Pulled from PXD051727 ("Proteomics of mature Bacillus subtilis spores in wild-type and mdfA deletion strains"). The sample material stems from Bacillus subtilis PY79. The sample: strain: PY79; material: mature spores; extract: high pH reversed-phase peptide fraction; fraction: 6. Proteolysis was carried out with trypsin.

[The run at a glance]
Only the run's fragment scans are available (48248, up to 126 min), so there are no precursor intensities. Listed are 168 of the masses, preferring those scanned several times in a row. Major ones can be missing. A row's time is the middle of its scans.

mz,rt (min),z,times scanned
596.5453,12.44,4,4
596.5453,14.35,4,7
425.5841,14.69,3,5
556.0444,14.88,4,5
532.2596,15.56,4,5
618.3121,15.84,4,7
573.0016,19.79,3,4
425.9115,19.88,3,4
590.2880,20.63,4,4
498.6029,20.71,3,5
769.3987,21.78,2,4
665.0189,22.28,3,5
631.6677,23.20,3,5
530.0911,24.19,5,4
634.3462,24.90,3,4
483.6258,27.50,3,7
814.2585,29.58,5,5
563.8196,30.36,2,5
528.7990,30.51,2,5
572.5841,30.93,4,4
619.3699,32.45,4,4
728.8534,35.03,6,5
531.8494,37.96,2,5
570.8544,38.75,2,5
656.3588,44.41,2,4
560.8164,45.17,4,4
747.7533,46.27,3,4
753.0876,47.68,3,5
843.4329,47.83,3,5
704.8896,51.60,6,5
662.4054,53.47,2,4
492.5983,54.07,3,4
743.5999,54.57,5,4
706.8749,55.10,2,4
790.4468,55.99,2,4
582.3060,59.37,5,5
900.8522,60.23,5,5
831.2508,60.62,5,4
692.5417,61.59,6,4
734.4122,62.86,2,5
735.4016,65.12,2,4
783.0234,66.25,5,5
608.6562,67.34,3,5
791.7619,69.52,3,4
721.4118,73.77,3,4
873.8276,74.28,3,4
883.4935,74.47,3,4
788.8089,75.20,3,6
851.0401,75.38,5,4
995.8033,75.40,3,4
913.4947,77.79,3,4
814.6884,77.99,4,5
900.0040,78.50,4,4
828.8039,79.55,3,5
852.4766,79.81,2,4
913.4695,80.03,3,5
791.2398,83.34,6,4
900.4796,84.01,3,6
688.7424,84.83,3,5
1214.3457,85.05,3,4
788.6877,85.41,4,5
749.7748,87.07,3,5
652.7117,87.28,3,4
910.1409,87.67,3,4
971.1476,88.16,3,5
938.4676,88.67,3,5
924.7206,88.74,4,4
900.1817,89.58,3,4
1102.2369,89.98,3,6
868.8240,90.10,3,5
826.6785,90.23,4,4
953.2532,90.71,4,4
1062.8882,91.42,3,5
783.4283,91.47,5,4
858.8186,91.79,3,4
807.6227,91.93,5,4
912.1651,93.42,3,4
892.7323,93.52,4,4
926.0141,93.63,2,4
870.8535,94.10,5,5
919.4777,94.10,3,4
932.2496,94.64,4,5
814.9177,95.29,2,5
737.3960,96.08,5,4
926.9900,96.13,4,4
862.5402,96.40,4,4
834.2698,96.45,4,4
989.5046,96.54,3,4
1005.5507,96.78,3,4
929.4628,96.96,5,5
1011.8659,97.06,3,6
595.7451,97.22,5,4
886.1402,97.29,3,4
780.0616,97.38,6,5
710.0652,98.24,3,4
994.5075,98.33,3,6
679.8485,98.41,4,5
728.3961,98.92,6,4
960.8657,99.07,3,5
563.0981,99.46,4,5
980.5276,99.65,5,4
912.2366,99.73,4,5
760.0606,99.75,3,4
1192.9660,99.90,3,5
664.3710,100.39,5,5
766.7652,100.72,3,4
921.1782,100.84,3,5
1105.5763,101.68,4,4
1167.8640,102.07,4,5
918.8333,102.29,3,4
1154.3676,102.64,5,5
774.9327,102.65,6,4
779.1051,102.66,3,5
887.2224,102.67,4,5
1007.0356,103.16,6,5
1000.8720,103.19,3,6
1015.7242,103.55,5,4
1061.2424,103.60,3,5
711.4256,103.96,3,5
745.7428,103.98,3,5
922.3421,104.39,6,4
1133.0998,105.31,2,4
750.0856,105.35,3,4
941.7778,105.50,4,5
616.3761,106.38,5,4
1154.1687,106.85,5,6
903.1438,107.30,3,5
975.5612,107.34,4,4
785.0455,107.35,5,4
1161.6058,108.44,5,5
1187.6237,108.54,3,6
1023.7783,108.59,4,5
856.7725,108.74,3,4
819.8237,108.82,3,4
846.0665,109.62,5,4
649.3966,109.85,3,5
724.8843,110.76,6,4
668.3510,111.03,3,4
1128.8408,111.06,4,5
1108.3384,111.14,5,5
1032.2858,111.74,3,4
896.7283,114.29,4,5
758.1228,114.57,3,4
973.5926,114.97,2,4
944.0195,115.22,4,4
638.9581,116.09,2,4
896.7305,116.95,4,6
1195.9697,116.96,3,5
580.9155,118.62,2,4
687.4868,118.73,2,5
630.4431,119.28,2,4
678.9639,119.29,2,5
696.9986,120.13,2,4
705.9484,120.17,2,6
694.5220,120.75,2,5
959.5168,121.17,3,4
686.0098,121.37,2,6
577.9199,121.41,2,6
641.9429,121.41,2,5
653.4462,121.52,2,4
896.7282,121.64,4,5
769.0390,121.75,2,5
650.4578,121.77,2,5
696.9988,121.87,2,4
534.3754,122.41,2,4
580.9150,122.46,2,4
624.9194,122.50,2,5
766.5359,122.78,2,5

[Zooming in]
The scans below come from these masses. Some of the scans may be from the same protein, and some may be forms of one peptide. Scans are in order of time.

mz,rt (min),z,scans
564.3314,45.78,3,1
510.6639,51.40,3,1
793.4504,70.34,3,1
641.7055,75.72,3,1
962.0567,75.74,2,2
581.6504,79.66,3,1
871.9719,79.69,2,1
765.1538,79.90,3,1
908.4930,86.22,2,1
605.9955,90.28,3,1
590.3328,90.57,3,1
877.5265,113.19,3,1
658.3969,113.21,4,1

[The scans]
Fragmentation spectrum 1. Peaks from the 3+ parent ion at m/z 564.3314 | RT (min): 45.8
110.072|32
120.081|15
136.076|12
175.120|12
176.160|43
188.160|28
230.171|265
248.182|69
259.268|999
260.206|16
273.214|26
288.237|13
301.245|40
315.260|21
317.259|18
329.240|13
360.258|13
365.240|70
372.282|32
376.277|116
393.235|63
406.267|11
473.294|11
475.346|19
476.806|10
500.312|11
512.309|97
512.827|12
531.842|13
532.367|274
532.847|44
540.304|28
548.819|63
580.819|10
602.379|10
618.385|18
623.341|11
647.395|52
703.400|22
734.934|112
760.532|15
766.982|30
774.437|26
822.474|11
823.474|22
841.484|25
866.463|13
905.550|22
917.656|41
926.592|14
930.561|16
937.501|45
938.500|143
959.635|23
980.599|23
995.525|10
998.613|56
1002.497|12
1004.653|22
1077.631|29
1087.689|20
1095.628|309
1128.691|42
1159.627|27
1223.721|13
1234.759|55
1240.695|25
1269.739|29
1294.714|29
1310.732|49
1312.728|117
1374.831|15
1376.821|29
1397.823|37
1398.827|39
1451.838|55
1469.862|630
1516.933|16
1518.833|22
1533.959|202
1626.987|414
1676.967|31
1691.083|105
Interpreted peaks: immonium F 120.081, immonium Y 136.076, intact tag 230.171, a1 365.240, y1 376.277, b1 393.235, y2 475.346, a2 512.309, y3 532.367, b2 540.304, b3-CH4SO 623.341, y4 647.395, b4-CH4SO 980.599, y5 1004.653, y6-CH4SO 1087.689, b5-CH4SO 1095.628, b5 1159.627, y7-CH4SO 1234.759
Interpretation: (tmt)-YFM(ox)K(tmt)DGVK(tmt)
Chance of being right: 90%

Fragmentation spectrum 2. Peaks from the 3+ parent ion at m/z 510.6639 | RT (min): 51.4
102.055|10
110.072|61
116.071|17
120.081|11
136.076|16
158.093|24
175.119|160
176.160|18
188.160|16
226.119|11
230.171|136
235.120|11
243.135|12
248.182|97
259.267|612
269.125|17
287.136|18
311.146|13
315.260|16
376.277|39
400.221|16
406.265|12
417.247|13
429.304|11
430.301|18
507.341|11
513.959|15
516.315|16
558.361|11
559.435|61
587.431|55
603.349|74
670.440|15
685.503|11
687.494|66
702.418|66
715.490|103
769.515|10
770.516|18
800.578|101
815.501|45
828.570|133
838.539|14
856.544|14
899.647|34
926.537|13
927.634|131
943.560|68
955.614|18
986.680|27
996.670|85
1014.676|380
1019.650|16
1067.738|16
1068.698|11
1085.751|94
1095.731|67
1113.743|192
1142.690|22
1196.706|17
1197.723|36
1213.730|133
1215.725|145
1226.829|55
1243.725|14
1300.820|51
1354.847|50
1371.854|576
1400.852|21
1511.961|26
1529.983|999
Interpreted peaks: immonium E 102.055, y1-NH3 158.093, y1 175.119, intact tag 230.171, y2-NH3 287.136, y3-NH3 400.221, y3 417.247, y4 516.315, a1 559.435, b1 587.431, y5 603.349, a2 687.494, y6 702.418, b2 715.490, a3 800.578, y7 815.501, b3 828.570, a4 899.647, y8-NH3 926.537, b4 927.634, y8 943.560, a5 986.680, b5-H2O 996.670, b5 1014.676, a6 1085.751, b6-H2O 1095.731, b6 1113.743, b7 1226.829, parent 1529.983
Interpretation: (tmt)-K(tmt)QLVSVIER
Chance of being right: 99%

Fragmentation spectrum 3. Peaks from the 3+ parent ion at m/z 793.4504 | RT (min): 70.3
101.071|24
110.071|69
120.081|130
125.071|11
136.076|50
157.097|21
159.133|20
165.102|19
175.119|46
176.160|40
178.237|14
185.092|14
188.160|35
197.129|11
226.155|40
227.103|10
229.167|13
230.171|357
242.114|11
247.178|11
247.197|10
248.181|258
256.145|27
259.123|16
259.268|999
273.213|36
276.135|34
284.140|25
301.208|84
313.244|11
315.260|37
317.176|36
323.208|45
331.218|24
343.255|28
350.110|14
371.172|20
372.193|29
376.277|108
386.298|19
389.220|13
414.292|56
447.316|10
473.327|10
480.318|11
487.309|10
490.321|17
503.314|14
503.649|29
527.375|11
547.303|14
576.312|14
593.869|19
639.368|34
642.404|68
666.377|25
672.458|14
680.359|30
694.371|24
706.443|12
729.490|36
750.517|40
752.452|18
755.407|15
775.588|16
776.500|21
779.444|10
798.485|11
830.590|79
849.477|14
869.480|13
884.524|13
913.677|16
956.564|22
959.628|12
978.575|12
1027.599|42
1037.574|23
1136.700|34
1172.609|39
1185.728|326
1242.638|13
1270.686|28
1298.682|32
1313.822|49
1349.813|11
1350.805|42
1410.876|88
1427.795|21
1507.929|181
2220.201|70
Interpreted peaks: immonium Q 101.071, immonium Y 136.076, y1 175.119, intact tag 230.171, a1 273.213, b1 301.208, a2 386.298, b2 414.292, b3 527.375, y4-H2O 547.303, b4 642.404, y6 779.444, b6 884.524, y7 1136.700, b9 1242.638
Interpretation: (tmt)-ALIDIENEDK(tmt)TLYVQR
Chance of being right: 90%

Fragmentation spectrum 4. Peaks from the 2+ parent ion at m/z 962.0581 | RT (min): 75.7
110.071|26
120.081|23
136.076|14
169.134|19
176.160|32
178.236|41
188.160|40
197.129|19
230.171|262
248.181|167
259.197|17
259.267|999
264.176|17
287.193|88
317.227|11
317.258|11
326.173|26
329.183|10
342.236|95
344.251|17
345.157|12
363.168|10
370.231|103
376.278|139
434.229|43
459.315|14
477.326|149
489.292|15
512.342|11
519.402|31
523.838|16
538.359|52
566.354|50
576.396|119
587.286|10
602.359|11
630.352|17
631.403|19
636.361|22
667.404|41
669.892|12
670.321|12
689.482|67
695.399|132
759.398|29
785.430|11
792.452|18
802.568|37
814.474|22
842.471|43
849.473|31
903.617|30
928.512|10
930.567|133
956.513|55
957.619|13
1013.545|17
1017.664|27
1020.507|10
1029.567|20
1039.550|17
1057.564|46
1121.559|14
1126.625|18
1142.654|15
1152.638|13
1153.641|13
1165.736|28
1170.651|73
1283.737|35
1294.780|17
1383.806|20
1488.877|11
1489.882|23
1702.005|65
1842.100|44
Interpreted peaks: immonium F 120.081, intact tag 230.171, a1 259.197, b1 287.193, internal PVE 326.173, internal NTL 329.183, internal FNT-H2O 345.157, internal FNT 363.168, b2-CH4SO 370.231, y1 376.278, b2 434.229, y2-H2O 459.315, y2 477.326, b4-CH4SO 566.354, y3 576.396, internal PVEFN 587.286, a4 602.359, b4 630.352, y4 689.482, b5-CH4SO 695.399, b5 759.398, y5 802.568, b6-CH4SO 842.471, y6 903.617, b7-CH4SO 956.513, y7 1017.664, b7 1020.507, b8-CH4SO 1057.564, b8 1121.559, b9-CH4SO 1170.651, b10-CH4SO 1283.737, y11 1489.882
Interpretation: (tmt)-GM(ox)PVEFNTLIVTK(tmt)
Chance of being right: 99%

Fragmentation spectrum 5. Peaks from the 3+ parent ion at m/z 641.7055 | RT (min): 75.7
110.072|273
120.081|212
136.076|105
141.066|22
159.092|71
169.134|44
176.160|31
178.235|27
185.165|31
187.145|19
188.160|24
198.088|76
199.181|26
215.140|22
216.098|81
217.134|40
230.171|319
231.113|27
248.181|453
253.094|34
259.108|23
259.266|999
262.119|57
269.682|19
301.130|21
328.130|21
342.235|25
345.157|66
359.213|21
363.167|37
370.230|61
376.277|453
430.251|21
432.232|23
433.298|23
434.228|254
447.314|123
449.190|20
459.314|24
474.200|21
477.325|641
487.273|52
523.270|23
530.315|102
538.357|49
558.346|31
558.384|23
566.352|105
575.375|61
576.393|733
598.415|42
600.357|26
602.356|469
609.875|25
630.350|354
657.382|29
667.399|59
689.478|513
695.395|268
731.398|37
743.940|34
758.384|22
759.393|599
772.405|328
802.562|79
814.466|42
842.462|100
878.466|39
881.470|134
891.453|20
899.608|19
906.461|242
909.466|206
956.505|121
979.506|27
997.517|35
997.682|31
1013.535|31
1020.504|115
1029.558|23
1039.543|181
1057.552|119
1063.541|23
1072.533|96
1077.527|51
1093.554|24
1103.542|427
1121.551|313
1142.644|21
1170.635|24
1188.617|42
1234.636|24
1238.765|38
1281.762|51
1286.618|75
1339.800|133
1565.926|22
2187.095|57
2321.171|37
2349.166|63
Same neutral mass as scan 4, in a different charge state and at about the same time. Recurring here: that scan's b5, b7, b8, y1, y2, y3, y4 and y5.
Interpreted peaks: immonium F 120.081, internal TL-CO 187.145, internal NT-H2O 198.088, internal TL 215.140, internal NT 216.098, intact tag 230.171, internal FN 262.119, internal FNT-H2O 345.157, internal FNT 363.167, b2-CH4SO 370.230, y1 376.277, b2 434.228, y2-H2O 459.314, y2 477.325, y3-H2O 558.384, b4-CH4SO 566.352, y3 576.393, a4 602.356, b4 630.350, y4 689.478, b5-CH4SO 695.395, a5 731.398, b5 759.393, y5 802.562, b6-CH4SO 842.462, a6 878.466, b6 906.461, b7-CH4SO 956.505, b7 1020.504, b8-CH4SO 1057.552, a8 1093.554, b8-H2O 1103.542, b8 1121.551, b9-CH4SO 1170.635, b9 1234.636
Interpretation: (tmt)-GM(ox)PVEFNTLIVTK(tmt)
Chance of being right: 99%

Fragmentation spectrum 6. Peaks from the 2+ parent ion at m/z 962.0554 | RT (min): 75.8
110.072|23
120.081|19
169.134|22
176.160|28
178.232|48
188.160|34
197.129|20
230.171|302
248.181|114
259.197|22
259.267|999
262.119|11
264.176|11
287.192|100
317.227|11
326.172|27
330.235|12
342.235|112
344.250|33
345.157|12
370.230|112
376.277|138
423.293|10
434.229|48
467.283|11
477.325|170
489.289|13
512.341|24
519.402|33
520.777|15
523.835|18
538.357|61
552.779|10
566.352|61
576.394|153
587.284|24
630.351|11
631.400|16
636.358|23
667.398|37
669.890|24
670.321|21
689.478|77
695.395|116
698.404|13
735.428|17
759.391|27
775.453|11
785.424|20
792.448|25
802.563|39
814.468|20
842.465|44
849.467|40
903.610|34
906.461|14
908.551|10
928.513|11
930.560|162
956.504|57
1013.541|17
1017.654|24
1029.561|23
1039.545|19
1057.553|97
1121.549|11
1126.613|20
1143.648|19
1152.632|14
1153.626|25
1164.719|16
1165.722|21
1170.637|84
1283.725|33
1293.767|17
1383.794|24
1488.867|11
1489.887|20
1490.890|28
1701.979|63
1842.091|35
Same neutral mass as scan 5, at another charge and at about the same time. The peaks in common include that scan's b5, b6, b8, y1, y2, y3, y4 and y5.
Interpreted peaks: immonium F 120.081, intact tag 230.171, a1 259.197, b1 287.192, internal PVE 326.172, b2-CH4SO 370.230, y1 376.277, b2 434.229, b3-CH4SO 467.283, y2 477.325, b4-CH4SO 566.352, y3 576.394, internal PVEFN 587.284, b4 630.351, y4 689.478, b5-CH4SO 695.395, b5 759.391, y5 802.563, b6-CH4SO 842.465, y6 903.610, b6 906.461, b7-CH4SO 956.504, y7 1017.654, b8-CH4SO 1057.553, b8 1121.549, y8 1164.719, y8 isotope 1165.722, b9-CH4SO 1170.637, b10-CH4SO 1283.725, y9 1293.767, y11 1489.887, y11 isotope 1490.890
Interpretation: (tmt)-GM(ox)PVEFNTLIVTK(tmt)
Chance of being right: 99%

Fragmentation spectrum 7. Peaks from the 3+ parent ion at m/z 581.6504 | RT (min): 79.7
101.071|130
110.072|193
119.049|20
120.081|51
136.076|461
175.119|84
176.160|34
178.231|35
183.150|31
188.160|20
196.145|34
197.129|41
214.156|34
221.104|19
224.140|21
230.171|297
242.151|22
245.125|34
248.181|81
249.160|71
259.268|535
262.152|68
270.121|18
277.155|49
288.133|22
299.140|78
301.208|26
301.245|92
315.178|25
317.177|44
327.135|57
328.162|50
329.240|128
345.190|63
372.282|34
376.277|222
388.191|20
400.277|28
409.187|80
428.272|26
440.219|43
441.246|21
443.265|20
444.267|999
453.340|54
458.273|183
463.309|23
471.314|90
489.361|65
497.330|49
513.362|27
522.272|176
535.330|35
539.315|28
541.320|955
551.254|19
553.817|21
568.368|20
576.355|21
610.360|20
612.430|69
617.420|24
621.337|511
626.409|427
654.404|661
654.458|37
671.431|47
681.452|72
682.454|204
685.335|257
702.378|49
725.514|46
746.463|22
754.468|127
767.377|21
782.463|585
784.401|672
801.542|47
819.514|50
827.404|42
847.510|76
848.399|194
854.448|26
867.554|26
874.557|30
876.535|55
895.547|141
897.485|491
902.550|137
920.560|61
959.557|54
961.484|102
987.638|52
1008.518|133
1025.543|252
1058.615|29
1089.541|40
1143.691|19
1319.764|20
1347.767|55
Interpreted peaks: immonium Q 101.071, immonium Y 136.076, y1 175.119, internal IQ-CO 214.156, intact tag 230.171, internal IQ 242.151, y2-NH3 245.125, internal LY-CO 249.160, y2 262.152, internal LY 277.155, internal YY-CO 299.140, a1 301.245, internal YY 327.135, b1 329.240, y3-CH4SO 345.190, y3 409.187, internal LYY 440.219, b2 444.267, y4-CH4SO 458.273, y4 522.272, b3 541.320, y5-CH4SO 621.337, a4 626.409, b4 654.404, y5 685.335, a5 754.468, b5 782.463, y6-CH4SO 784.401, y6 848.399, a6 867.554, b6 895.547, y7-CH4SO 897.485, y7 961.484, y8-CH4SO 1025.543, b7 1058.615, y8 1089.541
Interpretation: (tmt)-VDPIQLYYLM(ox)SR
Chance of being right: 99%

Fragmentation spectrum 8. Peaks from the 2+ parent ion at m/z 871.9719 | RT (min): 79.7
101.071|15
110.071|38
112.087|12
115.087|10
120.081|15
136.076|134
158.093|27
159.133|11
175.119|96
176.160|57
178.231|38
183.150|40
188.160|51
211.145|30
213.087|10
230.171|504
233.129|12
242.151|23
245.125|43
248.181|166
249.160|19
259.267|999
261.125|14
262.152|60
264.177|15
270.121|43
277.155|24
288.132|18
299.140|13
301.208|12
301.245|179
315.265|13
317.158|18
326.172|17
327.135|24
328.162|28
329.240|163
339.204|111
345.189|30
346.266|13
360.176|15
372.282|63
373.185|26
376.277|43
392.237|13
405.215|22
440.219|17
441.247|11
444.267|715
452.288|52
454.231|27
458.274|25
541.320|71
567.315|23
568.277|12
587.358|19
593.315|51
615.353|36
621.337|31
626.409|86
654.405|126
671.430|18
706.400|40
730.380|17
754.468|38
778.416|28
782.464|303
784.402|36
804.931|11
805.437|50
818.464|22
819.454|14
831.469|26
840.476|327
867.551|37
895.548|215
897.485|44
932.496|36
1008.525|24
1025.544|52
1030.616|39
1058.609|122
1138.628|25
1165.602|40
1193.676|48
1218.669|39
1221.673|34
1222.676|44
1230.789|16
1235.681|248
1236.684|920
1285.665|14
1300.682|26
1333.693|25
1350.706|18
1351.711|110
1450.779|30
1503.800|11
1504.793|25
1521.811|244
The same neutral mass as scan 7, at another charge and at about the same time. Recurring here: that scan's b2, b3, b4, b5, b6, b7, y1 and y2.
Interpreted peaks: immonium Q 101.071, immonium R-NH3 112.087, immonium Y 136.076, y1-NH3 158.093, y1 175.119, intact tag 230.171, y2-NH3 245.125, y2 262.152, a1 301.245, internal DPI 326.172, b1 329.240, internal PIQ 339.204, y3-CH4SO 345.189, internal QLY 405.215, internal LYY 440.219, b2 444.267, internal PIQL 452.288, internal DPIQ 454.231, y4-CH4SO 458.274, b3 541.320, internal QLYY 568.277, internal PIQLY 615.353, y5-CH4SO 621.337, a4 626.409, b4 654.405, a5 754.468, internal PIQLYY 778.416, b5 782.464, y6-CH4SO 784.402, a6 867.551, b6 895.548, y7-CH4SO 897.485, y8-CH4SO 1025.544, a7 1030.616, b7 1058.609, y9-CH4SO 1138.628, a8 1193.676, b8 1221.673, b8 isotope 1222.676, y10-CH4SO 1235.681, y11-CH4SO 1350.706
Interpretation: (tmt)-VDPIQLYYLM(ox)SR
Chance of being right: 99%

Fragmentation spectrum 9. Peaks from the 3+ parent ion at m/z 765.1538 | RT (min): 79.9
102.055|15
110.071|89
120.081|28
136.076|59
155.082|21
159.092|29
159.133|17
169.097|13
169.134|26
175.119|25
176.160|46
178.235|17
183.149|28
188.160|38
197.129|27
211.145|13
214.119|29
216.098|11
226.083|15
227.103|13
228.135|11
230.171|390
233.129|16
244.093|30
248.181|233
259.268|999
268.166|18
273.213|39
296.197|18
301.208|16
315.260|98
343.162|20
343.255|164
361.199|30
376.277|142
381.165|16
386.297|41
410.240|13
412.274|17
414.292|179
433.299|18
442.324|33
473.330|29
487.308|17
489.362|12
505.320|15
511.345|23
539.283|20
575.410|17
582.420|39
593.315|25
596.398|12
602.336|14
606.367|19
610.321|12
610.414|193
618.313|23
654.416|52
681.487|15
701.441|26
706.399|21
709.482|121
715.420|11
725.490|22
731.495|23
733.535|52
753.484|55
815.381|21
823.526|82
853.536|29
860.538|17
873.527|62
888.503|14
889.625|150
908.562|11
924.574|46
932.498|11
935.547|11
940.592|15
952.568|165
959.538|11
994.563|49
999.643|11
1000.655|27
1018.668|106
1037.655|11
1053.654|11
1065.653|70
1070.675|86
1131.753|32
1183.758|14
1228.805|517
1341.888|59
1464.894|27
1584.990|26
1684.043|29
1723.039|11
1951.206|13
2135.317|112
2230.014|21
Interpreted peaks: immonium E 102.055, intact tag 230.171, internal APV 268.166, internal PVV 296.197, a1 315.260, internal VNE 343.162, b1 343.255, y1 376.277, a2 386.297, internal PVVN 410.240, b2 414.292, b3 511.345, internal PVVNE 539.283, a4 582.420, b4 610.414, a5 681.487, b5 709.482, y2 733.535, b6 823.526, internal PIEGVK(tmt) 853.536, y4 889.625, a7 924.574, b7-NH3 935.547, y13++ 940.592, b7 952.568, y5-H2O 1000.655, y5 1018.668, a8 1037.655, b8 1065.653, y6 1131.753, y7 1228.805, y8 1341.888, y10 1584.990, y11 1684.043, y14 1951.206
Interpretation: (tmt)-LAPVVNELPIEGVK(tmt)K(tmt)
Chance of being right: 99%

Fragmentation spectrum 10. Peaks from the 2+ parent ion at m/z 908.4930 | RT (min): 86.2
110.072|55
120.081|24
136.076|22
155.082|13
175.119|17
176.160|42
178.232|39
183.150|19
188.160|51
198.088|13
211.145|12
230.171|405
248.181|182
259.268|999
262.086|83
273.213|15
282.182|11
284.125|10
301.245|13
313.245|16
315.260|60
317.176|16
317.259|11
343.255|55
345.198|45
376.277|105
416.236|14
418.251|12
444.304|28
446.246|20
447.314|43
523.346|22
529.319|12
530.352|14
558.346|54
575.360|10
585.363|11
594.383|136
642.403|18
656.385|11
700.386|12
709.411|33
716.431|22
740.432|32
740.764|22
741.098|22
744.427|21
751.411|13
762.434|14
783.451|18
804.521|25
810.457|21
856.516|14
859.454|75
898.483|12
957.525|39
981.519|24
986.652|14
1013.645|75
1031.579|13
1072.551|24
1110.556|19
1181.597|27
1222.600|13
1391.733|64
Interpreted peaks: immonium F 120.081, intact tag 230.171, a1 315.260, b1 343.255, y1 376.277, b2 444.304, y2 447.314, a3 530.352, b3 558.346, y3 594.383, y4 709.411, a4 716.431, b4 744.427, y5 810.457, b5 859.454, y6 957.525, y7 1072.551, b8 1222.600
Interpretation: (tmt)-ITNWN(deam)FTN(deam)FAK(tmt)
Chance of being right: 99%

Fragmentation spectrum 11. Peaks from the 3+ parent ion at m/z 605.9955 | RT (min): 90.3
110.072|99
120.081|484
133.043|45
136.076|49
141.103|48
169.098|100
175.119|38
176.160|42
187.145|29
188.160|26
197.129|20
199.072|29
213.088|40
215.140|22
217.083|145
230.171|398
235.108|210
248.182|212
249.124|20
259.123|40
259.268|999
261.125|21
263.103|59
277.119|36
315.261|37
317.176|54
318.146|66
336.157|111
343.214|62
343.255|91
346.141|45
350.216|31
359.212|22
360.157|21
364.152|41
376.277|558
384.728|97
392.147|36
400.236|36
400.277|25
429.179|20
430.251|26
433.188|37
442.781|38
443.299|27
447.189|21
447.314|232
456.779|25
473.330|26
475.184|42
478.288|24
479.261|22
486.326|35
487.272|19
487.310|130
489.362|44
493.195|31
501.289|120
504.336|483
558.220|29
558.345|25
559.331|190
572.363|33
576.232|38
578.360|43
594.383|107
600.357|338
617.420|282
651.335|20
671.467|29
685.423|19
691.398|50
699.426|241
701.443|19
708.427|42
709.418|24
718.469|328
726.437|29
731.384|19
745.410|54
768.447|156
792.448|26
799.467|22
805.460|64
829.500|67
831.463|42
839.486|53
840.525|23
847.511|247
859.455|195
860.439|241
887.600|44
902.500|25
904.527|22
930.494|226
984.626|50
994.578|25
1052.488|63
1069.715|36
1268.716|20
The same neutral mass as scan 10, at another charge, but 4 min later. A modification may sit on another residue here, which would move the fragments between the two sites. Recurring here: that scan's b1, y1, y2 and y3.
Interpreted peaks: immonium F 120.081, intact tag 230.171, a1 315.261, b1 343.255, internal N(deam)FT-H2O 346.141, internal N(deam)FT 364.152, y1 376.277, y2 447.314, b3 559.331, y3 594.383, y4-NH3 691.398, y4 708.427, b4 745.410, y5-NH3 792.448, b5 860.439
Interpretation: (tmt)-ITN(deam)WN(deam)FTNFAK(tmt)
Chance of being right: 90%
Competing matches: (tmt)-ITN(deam)WNFTNFAK(tmt) via the M+1 peak, probability 5%
Either deamidation, or the instrument picked a heavier isotope.

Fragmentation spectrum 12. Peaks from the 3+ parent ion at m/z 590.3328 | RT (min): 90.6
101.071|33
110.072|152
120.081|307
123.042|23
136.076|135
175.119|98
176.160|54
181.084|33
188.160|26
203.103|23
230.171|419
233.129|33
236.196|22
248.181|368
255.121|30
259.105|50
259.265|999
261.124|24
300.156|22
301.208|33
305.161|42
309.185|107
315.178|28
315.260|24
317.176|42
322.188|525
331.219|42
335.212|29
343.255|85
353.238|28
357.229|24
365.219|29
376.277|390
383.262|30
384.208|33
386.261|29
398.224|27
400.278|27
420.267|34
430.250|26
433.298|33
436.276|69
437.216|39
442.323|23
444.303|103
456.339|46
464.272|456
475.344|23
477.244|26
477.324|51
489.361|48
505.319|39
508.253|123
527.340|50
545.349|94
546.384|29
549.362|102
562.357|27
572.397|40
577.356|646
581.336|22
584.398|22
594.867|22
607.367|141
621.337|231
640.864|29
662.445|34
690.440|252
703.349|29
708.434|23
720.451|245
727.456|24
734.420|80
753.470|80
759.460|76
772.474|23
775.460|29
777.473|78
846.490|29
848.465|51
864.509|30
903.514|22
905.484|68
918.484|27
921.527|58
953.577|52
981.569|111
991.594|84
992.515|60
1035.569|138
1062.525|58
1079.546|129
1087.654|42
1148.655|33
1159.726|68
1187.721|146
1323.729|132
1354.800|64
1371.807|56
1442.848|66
Interpreted peaks: -
Interpretation: not identified

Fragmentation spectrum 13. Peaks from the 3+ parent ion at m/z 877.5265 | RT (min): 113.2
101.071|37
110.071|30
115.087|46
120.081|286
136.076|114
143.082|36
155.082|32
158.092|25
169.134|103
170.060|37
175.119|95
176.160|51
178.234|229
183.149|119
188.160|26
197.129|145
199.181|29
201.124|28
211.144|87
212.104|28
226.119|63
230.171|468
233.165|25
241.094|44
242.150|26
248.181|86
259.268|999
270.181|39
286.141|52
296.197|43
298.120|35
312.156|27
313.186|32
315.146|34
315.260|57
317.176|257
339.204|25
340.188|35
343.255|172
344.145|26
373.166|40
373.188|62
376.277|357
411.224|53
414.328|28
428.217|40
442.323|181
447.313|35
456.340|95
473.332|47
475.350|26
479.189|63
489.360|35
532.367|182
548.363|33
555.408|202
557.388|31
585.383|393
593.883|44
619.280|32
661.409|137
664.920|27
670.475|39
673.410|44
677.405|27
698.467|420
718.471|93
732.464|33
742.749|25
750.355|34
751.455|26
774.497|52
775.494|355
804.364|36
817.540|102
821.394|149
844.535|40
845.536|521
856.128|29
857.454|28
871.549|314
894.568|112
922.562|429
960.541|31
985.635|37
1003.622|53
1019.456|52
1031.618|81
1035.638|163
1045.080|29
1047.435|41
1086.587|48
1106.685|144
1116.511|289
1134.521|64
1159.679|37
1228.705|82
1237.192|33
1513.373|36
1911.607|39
Interpreted peaks: immonium F 120.081, immonium Y 136.076, intact tag 230.171, internal EGV 286.141, internal PVV 296.197, a1 315.260, internal ELP 340.188, b1 343.255, internal VN(deam)E 344.145, y1 376.277, internal PVVN(deam) 411.224, a2 414.328, b2 442.323, y2 475.350, y3 532.367, b3 555.408, y4 661.409, b4 718.471, y5 774.497, b5 775.494, y6 871.549, a6 894.568, b6 922.562, b7 1035.638, b8 1106.685, y9 1228.705
Interpretation: (tmt)-LVIYGFLAPVVN(deam)ELPIEGVK(tmt) via the M+1 peak
Chance of being right: 90%

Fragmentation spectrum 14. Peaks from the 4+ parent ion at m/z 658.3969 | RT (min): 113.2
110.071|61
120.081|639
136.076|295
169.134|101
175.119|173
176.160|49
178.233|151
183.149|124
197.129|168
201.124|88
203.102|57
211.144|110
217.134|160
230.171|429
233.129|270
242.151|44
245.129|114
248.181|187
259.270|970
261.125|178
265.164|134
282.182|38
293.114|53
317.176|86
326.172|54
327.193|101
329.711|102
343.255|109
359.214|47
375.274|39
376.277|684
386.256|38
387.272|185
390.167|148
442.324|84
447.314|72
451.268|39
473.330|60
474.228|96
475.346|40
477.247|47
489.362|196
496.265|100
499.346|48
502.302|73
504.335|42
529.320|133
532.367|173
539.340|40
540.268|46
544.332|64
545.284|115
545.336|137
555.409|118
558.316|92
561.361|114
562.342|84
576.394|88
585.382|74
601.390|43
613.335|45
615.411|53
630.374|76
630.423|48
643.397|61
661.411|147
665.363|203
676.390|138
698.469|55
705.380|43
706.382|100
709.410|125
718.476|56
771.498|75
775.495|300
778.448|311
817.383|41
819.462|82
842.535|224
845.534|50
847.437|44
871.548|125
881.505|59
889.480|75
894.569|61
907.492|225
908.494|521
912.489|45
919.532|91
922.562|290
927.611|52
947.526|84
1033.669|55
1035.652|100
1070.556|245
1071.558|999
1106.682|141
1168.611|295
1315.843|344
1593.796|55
Interpreted peaks: immonium F 120.081, immonium Y 136.076, intact tag 230.171, internal LAP 282.182, b1 343.255, y1 376.277, b2 442.324, y2 475.346, y3 532.367, internal PVVN(deam)E 540.268, b3 555.409, y4-H2O 643.397, y4 661.411, b4 718.476, b5 775.495, y6 871.548, a6 894.569, y15-NH3++ 919.532, b6 922.562, b7 1035.652, b8 1106.682
Interpretation: (tmt)-LVIYGFLAPVVN(deam)ELPIEGVK(tmt) via the M+1 peak
Chance of being right: 80%
Competing matches: (tmt)-LVIYGFLAPVVNELPIEGVK(tmt) via the M+2 peak, probability 10%
Either deamidation, or the instrument picked a heavier isotope.

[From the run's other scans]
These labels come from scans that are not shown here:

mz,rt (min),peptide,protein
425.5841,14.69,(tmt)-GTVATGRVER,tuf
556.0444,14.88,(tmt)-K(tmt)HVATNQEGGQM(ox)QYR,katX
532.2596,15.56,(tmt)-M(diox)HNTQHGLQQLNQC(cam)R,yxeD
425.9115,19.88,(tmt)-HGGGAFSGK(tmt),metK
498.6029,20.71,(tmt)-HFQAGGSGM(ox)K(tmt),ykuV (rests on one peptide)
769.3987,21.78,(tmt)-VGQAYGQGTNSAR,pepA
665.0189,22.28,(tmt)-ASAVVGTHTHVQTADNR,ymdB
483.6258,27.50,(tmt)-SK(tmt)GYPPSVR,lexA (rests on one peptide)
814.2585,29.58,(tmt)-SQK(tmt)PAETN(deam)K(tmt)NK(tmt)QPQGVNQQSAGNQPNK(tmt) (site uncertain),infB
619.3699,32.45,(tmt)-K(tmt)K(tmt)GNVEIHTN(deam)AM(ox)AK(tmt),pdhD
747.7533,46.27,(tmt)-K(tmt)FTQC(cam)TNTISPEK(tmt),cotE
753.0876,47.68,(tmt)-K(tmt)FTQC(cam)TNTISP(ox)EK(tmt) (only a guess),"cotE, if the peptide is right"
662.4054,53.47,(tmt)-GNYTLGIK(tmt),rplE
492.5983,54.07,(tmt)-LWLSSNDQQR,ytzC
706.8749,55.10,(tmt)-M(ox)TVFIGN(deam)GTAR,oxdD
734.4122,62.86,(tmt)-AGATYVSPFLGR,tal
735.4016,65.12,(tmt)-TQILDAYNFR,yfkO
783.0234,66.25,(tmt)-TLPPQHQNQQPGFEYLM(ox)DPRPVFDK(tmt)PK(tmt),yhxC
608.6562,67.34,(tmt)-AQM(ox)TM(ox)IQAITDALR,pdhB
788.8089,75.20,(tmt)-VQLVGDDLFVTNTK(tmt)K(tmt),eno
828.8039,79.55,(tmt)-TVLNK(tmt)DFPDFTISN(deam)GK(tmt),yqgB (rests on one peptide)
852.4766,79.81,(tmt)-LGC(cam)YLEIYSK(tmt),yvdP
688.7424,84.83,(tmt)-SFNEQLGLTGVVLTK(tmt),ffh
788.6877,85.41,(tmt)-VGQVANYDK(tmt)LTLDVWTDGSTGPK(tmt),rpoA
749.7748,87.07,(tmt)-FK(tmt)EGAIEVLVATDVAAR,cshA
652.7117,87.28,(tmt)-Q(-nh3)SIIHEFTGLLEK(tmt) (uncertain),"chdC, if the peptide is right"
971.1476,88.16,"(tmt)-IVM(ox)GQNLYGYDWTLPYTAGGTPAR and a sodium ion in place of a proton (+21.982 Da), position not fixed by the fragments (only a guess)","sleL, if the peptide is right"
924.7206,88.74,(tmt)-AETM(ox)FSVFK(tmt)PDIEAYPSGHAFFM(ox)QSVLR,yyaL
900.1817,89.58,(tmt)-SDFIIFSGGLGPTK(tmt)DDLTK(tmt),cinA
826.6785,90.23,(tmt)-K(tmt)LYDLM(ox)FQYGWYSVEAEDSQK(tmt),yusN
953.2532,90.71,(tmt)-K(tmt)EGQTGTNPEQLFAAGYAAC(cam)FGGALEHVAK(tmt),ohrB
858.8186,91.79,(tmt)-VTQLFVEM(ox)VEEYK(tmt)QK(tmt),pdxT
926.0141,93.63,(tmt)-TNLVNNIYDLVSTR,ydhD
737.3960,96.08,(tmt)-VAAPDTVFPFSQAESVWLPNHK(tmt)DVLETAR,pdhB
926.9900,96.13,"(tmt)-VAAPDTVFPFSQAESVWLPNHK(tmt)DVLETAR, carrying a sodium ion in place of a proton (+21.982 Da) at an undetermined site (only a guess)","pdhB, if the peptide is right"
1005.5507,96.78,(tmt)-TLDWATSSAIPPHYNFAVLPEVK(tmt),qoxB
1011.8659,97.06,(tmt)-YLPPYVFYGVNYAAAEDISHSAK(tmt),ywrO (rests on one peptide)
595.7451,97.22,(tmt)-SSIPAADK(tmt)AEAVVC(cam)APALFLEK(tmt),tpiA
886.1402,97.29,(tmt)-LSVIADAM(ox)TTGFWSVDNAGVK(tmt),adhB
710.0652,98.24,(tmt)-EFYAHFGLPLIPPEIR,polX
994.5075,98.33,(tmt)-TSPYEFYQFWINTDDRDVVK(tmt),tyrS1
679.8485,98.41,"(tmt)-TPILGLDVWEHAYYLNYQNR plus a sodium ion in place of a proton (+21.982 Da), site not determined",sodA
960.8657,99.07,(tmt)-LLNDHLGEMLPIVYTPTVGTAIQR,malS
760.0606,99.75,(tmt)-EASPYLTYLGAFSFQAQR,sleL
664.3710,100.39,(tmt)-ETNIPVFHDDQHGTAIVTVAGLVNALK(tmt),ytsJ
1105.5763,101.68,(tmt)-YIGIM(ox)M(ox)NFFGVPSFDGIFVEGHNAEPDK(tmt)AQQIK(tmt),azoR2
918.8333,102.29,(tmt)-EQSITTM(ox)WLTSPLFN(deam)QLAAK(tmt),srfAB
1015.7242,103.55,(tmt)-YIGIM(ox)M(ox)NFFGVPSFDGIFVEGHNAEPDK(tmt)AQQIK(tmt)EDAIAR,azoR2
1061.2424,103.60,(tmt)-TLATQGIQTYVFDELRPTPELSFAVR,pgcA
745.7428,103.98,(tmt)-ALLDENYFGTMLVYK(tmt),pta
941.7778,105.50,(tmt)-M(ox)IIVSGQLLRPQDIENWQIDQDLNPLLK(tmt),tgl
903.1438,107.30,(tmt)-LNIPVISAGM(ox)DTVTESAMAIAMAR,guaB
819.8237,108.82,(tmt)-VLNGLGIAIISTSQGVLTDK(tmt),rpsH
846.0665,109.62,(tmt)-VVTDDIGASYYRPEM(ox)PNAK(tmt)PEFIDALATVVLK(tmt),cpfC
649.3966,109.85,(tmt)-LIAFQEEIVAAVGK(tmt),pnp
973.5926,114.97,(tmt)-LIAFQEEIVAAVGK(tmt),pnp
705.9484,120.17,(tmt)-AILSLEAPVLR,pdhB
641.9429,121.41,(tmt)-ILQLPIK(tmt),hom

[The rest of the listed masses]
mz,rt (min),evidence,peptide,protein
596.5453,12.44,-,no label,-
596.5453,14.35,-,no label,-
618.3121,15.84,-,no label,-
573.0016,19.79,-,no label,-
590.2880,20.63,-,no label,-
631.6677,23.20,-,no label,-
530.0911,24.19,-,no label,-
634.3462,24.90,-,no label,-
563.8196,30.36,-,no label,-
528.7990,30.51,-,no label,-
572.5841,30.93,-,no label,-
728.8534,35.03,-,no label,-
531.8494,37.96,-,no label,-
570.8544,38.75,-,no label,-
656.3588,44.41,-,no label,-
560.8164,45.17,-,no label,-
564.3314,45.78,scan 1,(tmt)-YFM(ox)K(tmt)DGVK(tmt),sufD
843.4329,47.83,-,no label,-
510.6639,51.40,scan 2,(tmt)-K(tmt)QLVSVIER,sufD
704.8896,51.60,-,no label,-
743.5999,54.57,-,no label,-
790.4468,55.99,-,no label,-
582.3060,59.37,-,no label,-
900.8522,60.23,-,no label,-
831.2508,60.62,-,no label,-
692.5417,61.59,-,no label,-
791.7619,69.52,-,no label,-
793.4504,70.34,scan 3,(tmt)-ALIDIENEDK(tmt)TLYVQR,sufD
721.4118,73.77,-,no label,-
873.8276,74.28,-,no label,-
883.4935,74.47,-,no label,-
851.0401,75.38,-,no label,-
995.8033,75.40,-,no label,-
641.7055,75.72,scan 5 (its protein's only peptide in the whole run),(tmt)-GM(ox)PVEFNTLIVTK(tmt),ytmB (rests on one peptide)
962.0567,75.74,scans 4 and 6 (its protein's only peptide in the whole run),(tmt)-GM(ox)PVEFNTLIVTK(tmt),ytmB (rests on one peptide)
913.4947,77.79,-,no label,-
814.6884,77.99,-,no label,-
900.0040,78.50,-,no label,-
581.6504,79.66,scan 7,(tmt)-VDPIQLYYLM(ox)SR,sufD
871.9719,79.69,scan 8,(tmt)-VDPIQLYYLM(ox)SR,sufD
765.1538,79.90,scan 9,(tmt)-LAPVVNELPIEGVK(tmt)K(tmt),sufD
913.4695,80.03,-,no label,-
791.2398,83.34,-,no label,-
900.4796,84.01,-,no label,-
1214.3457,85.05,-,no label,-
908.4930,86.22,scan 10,(tmt)-ITNWN(deam)FTN(deam)FAK(tmt),sufD
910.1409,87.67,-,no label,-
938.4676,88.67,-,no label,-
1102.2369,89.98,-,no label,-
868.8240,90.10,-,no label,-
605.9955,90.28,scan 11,(tmt)-ITN(deam)WN(deam)FTNFAK(tmt),sufD
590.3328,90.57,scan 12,no label,-
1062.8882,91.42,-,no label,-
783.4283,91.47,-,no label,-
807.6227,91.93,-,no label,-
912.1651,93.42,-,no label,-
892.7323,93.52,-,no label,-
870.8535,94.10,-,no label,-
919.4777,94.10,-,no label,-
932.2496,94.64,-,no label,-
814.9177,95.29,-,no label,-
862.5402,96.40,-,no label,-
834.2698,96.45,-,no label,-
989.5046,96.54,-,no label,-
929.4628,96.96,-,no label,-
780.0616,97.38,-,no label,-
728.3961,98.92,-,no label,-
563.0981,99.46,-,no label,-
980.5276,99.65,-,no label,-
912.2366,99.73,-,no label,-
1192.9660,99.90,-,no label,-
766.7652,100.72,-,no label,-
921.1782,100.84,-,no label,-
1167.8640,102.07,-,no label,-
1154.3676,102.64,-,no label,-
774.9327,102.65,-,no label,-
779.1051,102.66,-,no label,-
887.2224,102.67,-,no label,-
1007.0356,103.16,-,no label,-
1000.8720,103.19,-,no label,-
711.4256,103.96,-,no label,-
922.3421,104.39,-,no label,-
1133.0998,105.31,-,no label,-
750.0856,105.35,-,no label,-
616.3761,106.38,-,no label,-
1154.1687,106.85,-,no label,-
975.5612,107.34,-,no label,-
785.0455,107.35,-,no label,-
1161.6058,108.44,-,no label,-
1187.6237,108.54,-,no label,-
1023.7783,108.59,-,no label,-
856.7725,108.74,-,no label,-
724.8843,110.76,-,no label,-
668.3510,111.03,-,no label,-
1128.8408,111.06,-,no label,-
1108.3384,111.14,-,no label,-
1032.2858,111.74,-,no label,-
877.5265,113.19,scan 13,(tmt)-LVIYGFLAPVVN(deam)ELPIEGVK(tmt) via the M+1 peak,sufD
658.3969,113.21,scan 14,(tmt)-LVIYGFLAPVVN(deam)ELPIEGVK(tmt) via the M+1 peak (uncertain),sufD
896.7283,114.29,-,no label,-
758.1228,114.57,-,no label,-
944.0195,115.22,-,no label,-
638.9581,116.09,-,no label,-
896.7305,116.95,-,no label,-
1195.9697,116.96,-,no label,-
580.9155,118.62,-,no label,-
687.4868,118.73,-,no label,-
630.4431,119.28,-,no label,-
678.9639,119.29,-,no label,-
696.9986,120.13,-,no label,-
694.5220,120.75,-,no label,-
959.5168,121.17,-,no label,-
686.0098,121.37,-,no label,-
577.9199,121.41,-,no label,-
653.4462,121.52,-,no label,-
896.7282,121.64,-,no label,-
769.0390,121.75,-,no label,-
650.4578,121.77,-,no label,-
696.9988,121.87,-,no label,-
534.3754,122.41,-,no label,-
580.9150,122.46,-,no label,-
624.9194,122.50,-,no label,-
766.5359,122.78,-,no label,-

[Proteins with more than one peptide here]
- Scans 1, 2, 3, 7, 8, 9, 10, 11, 13 and 14: 7 peptides of Iron-sulfur cluster assembly protein SufD (sufD, O32165). These scans cover residues 51-61, 81-96, 133-140, 385-396 and 406-434 of its 437 residues.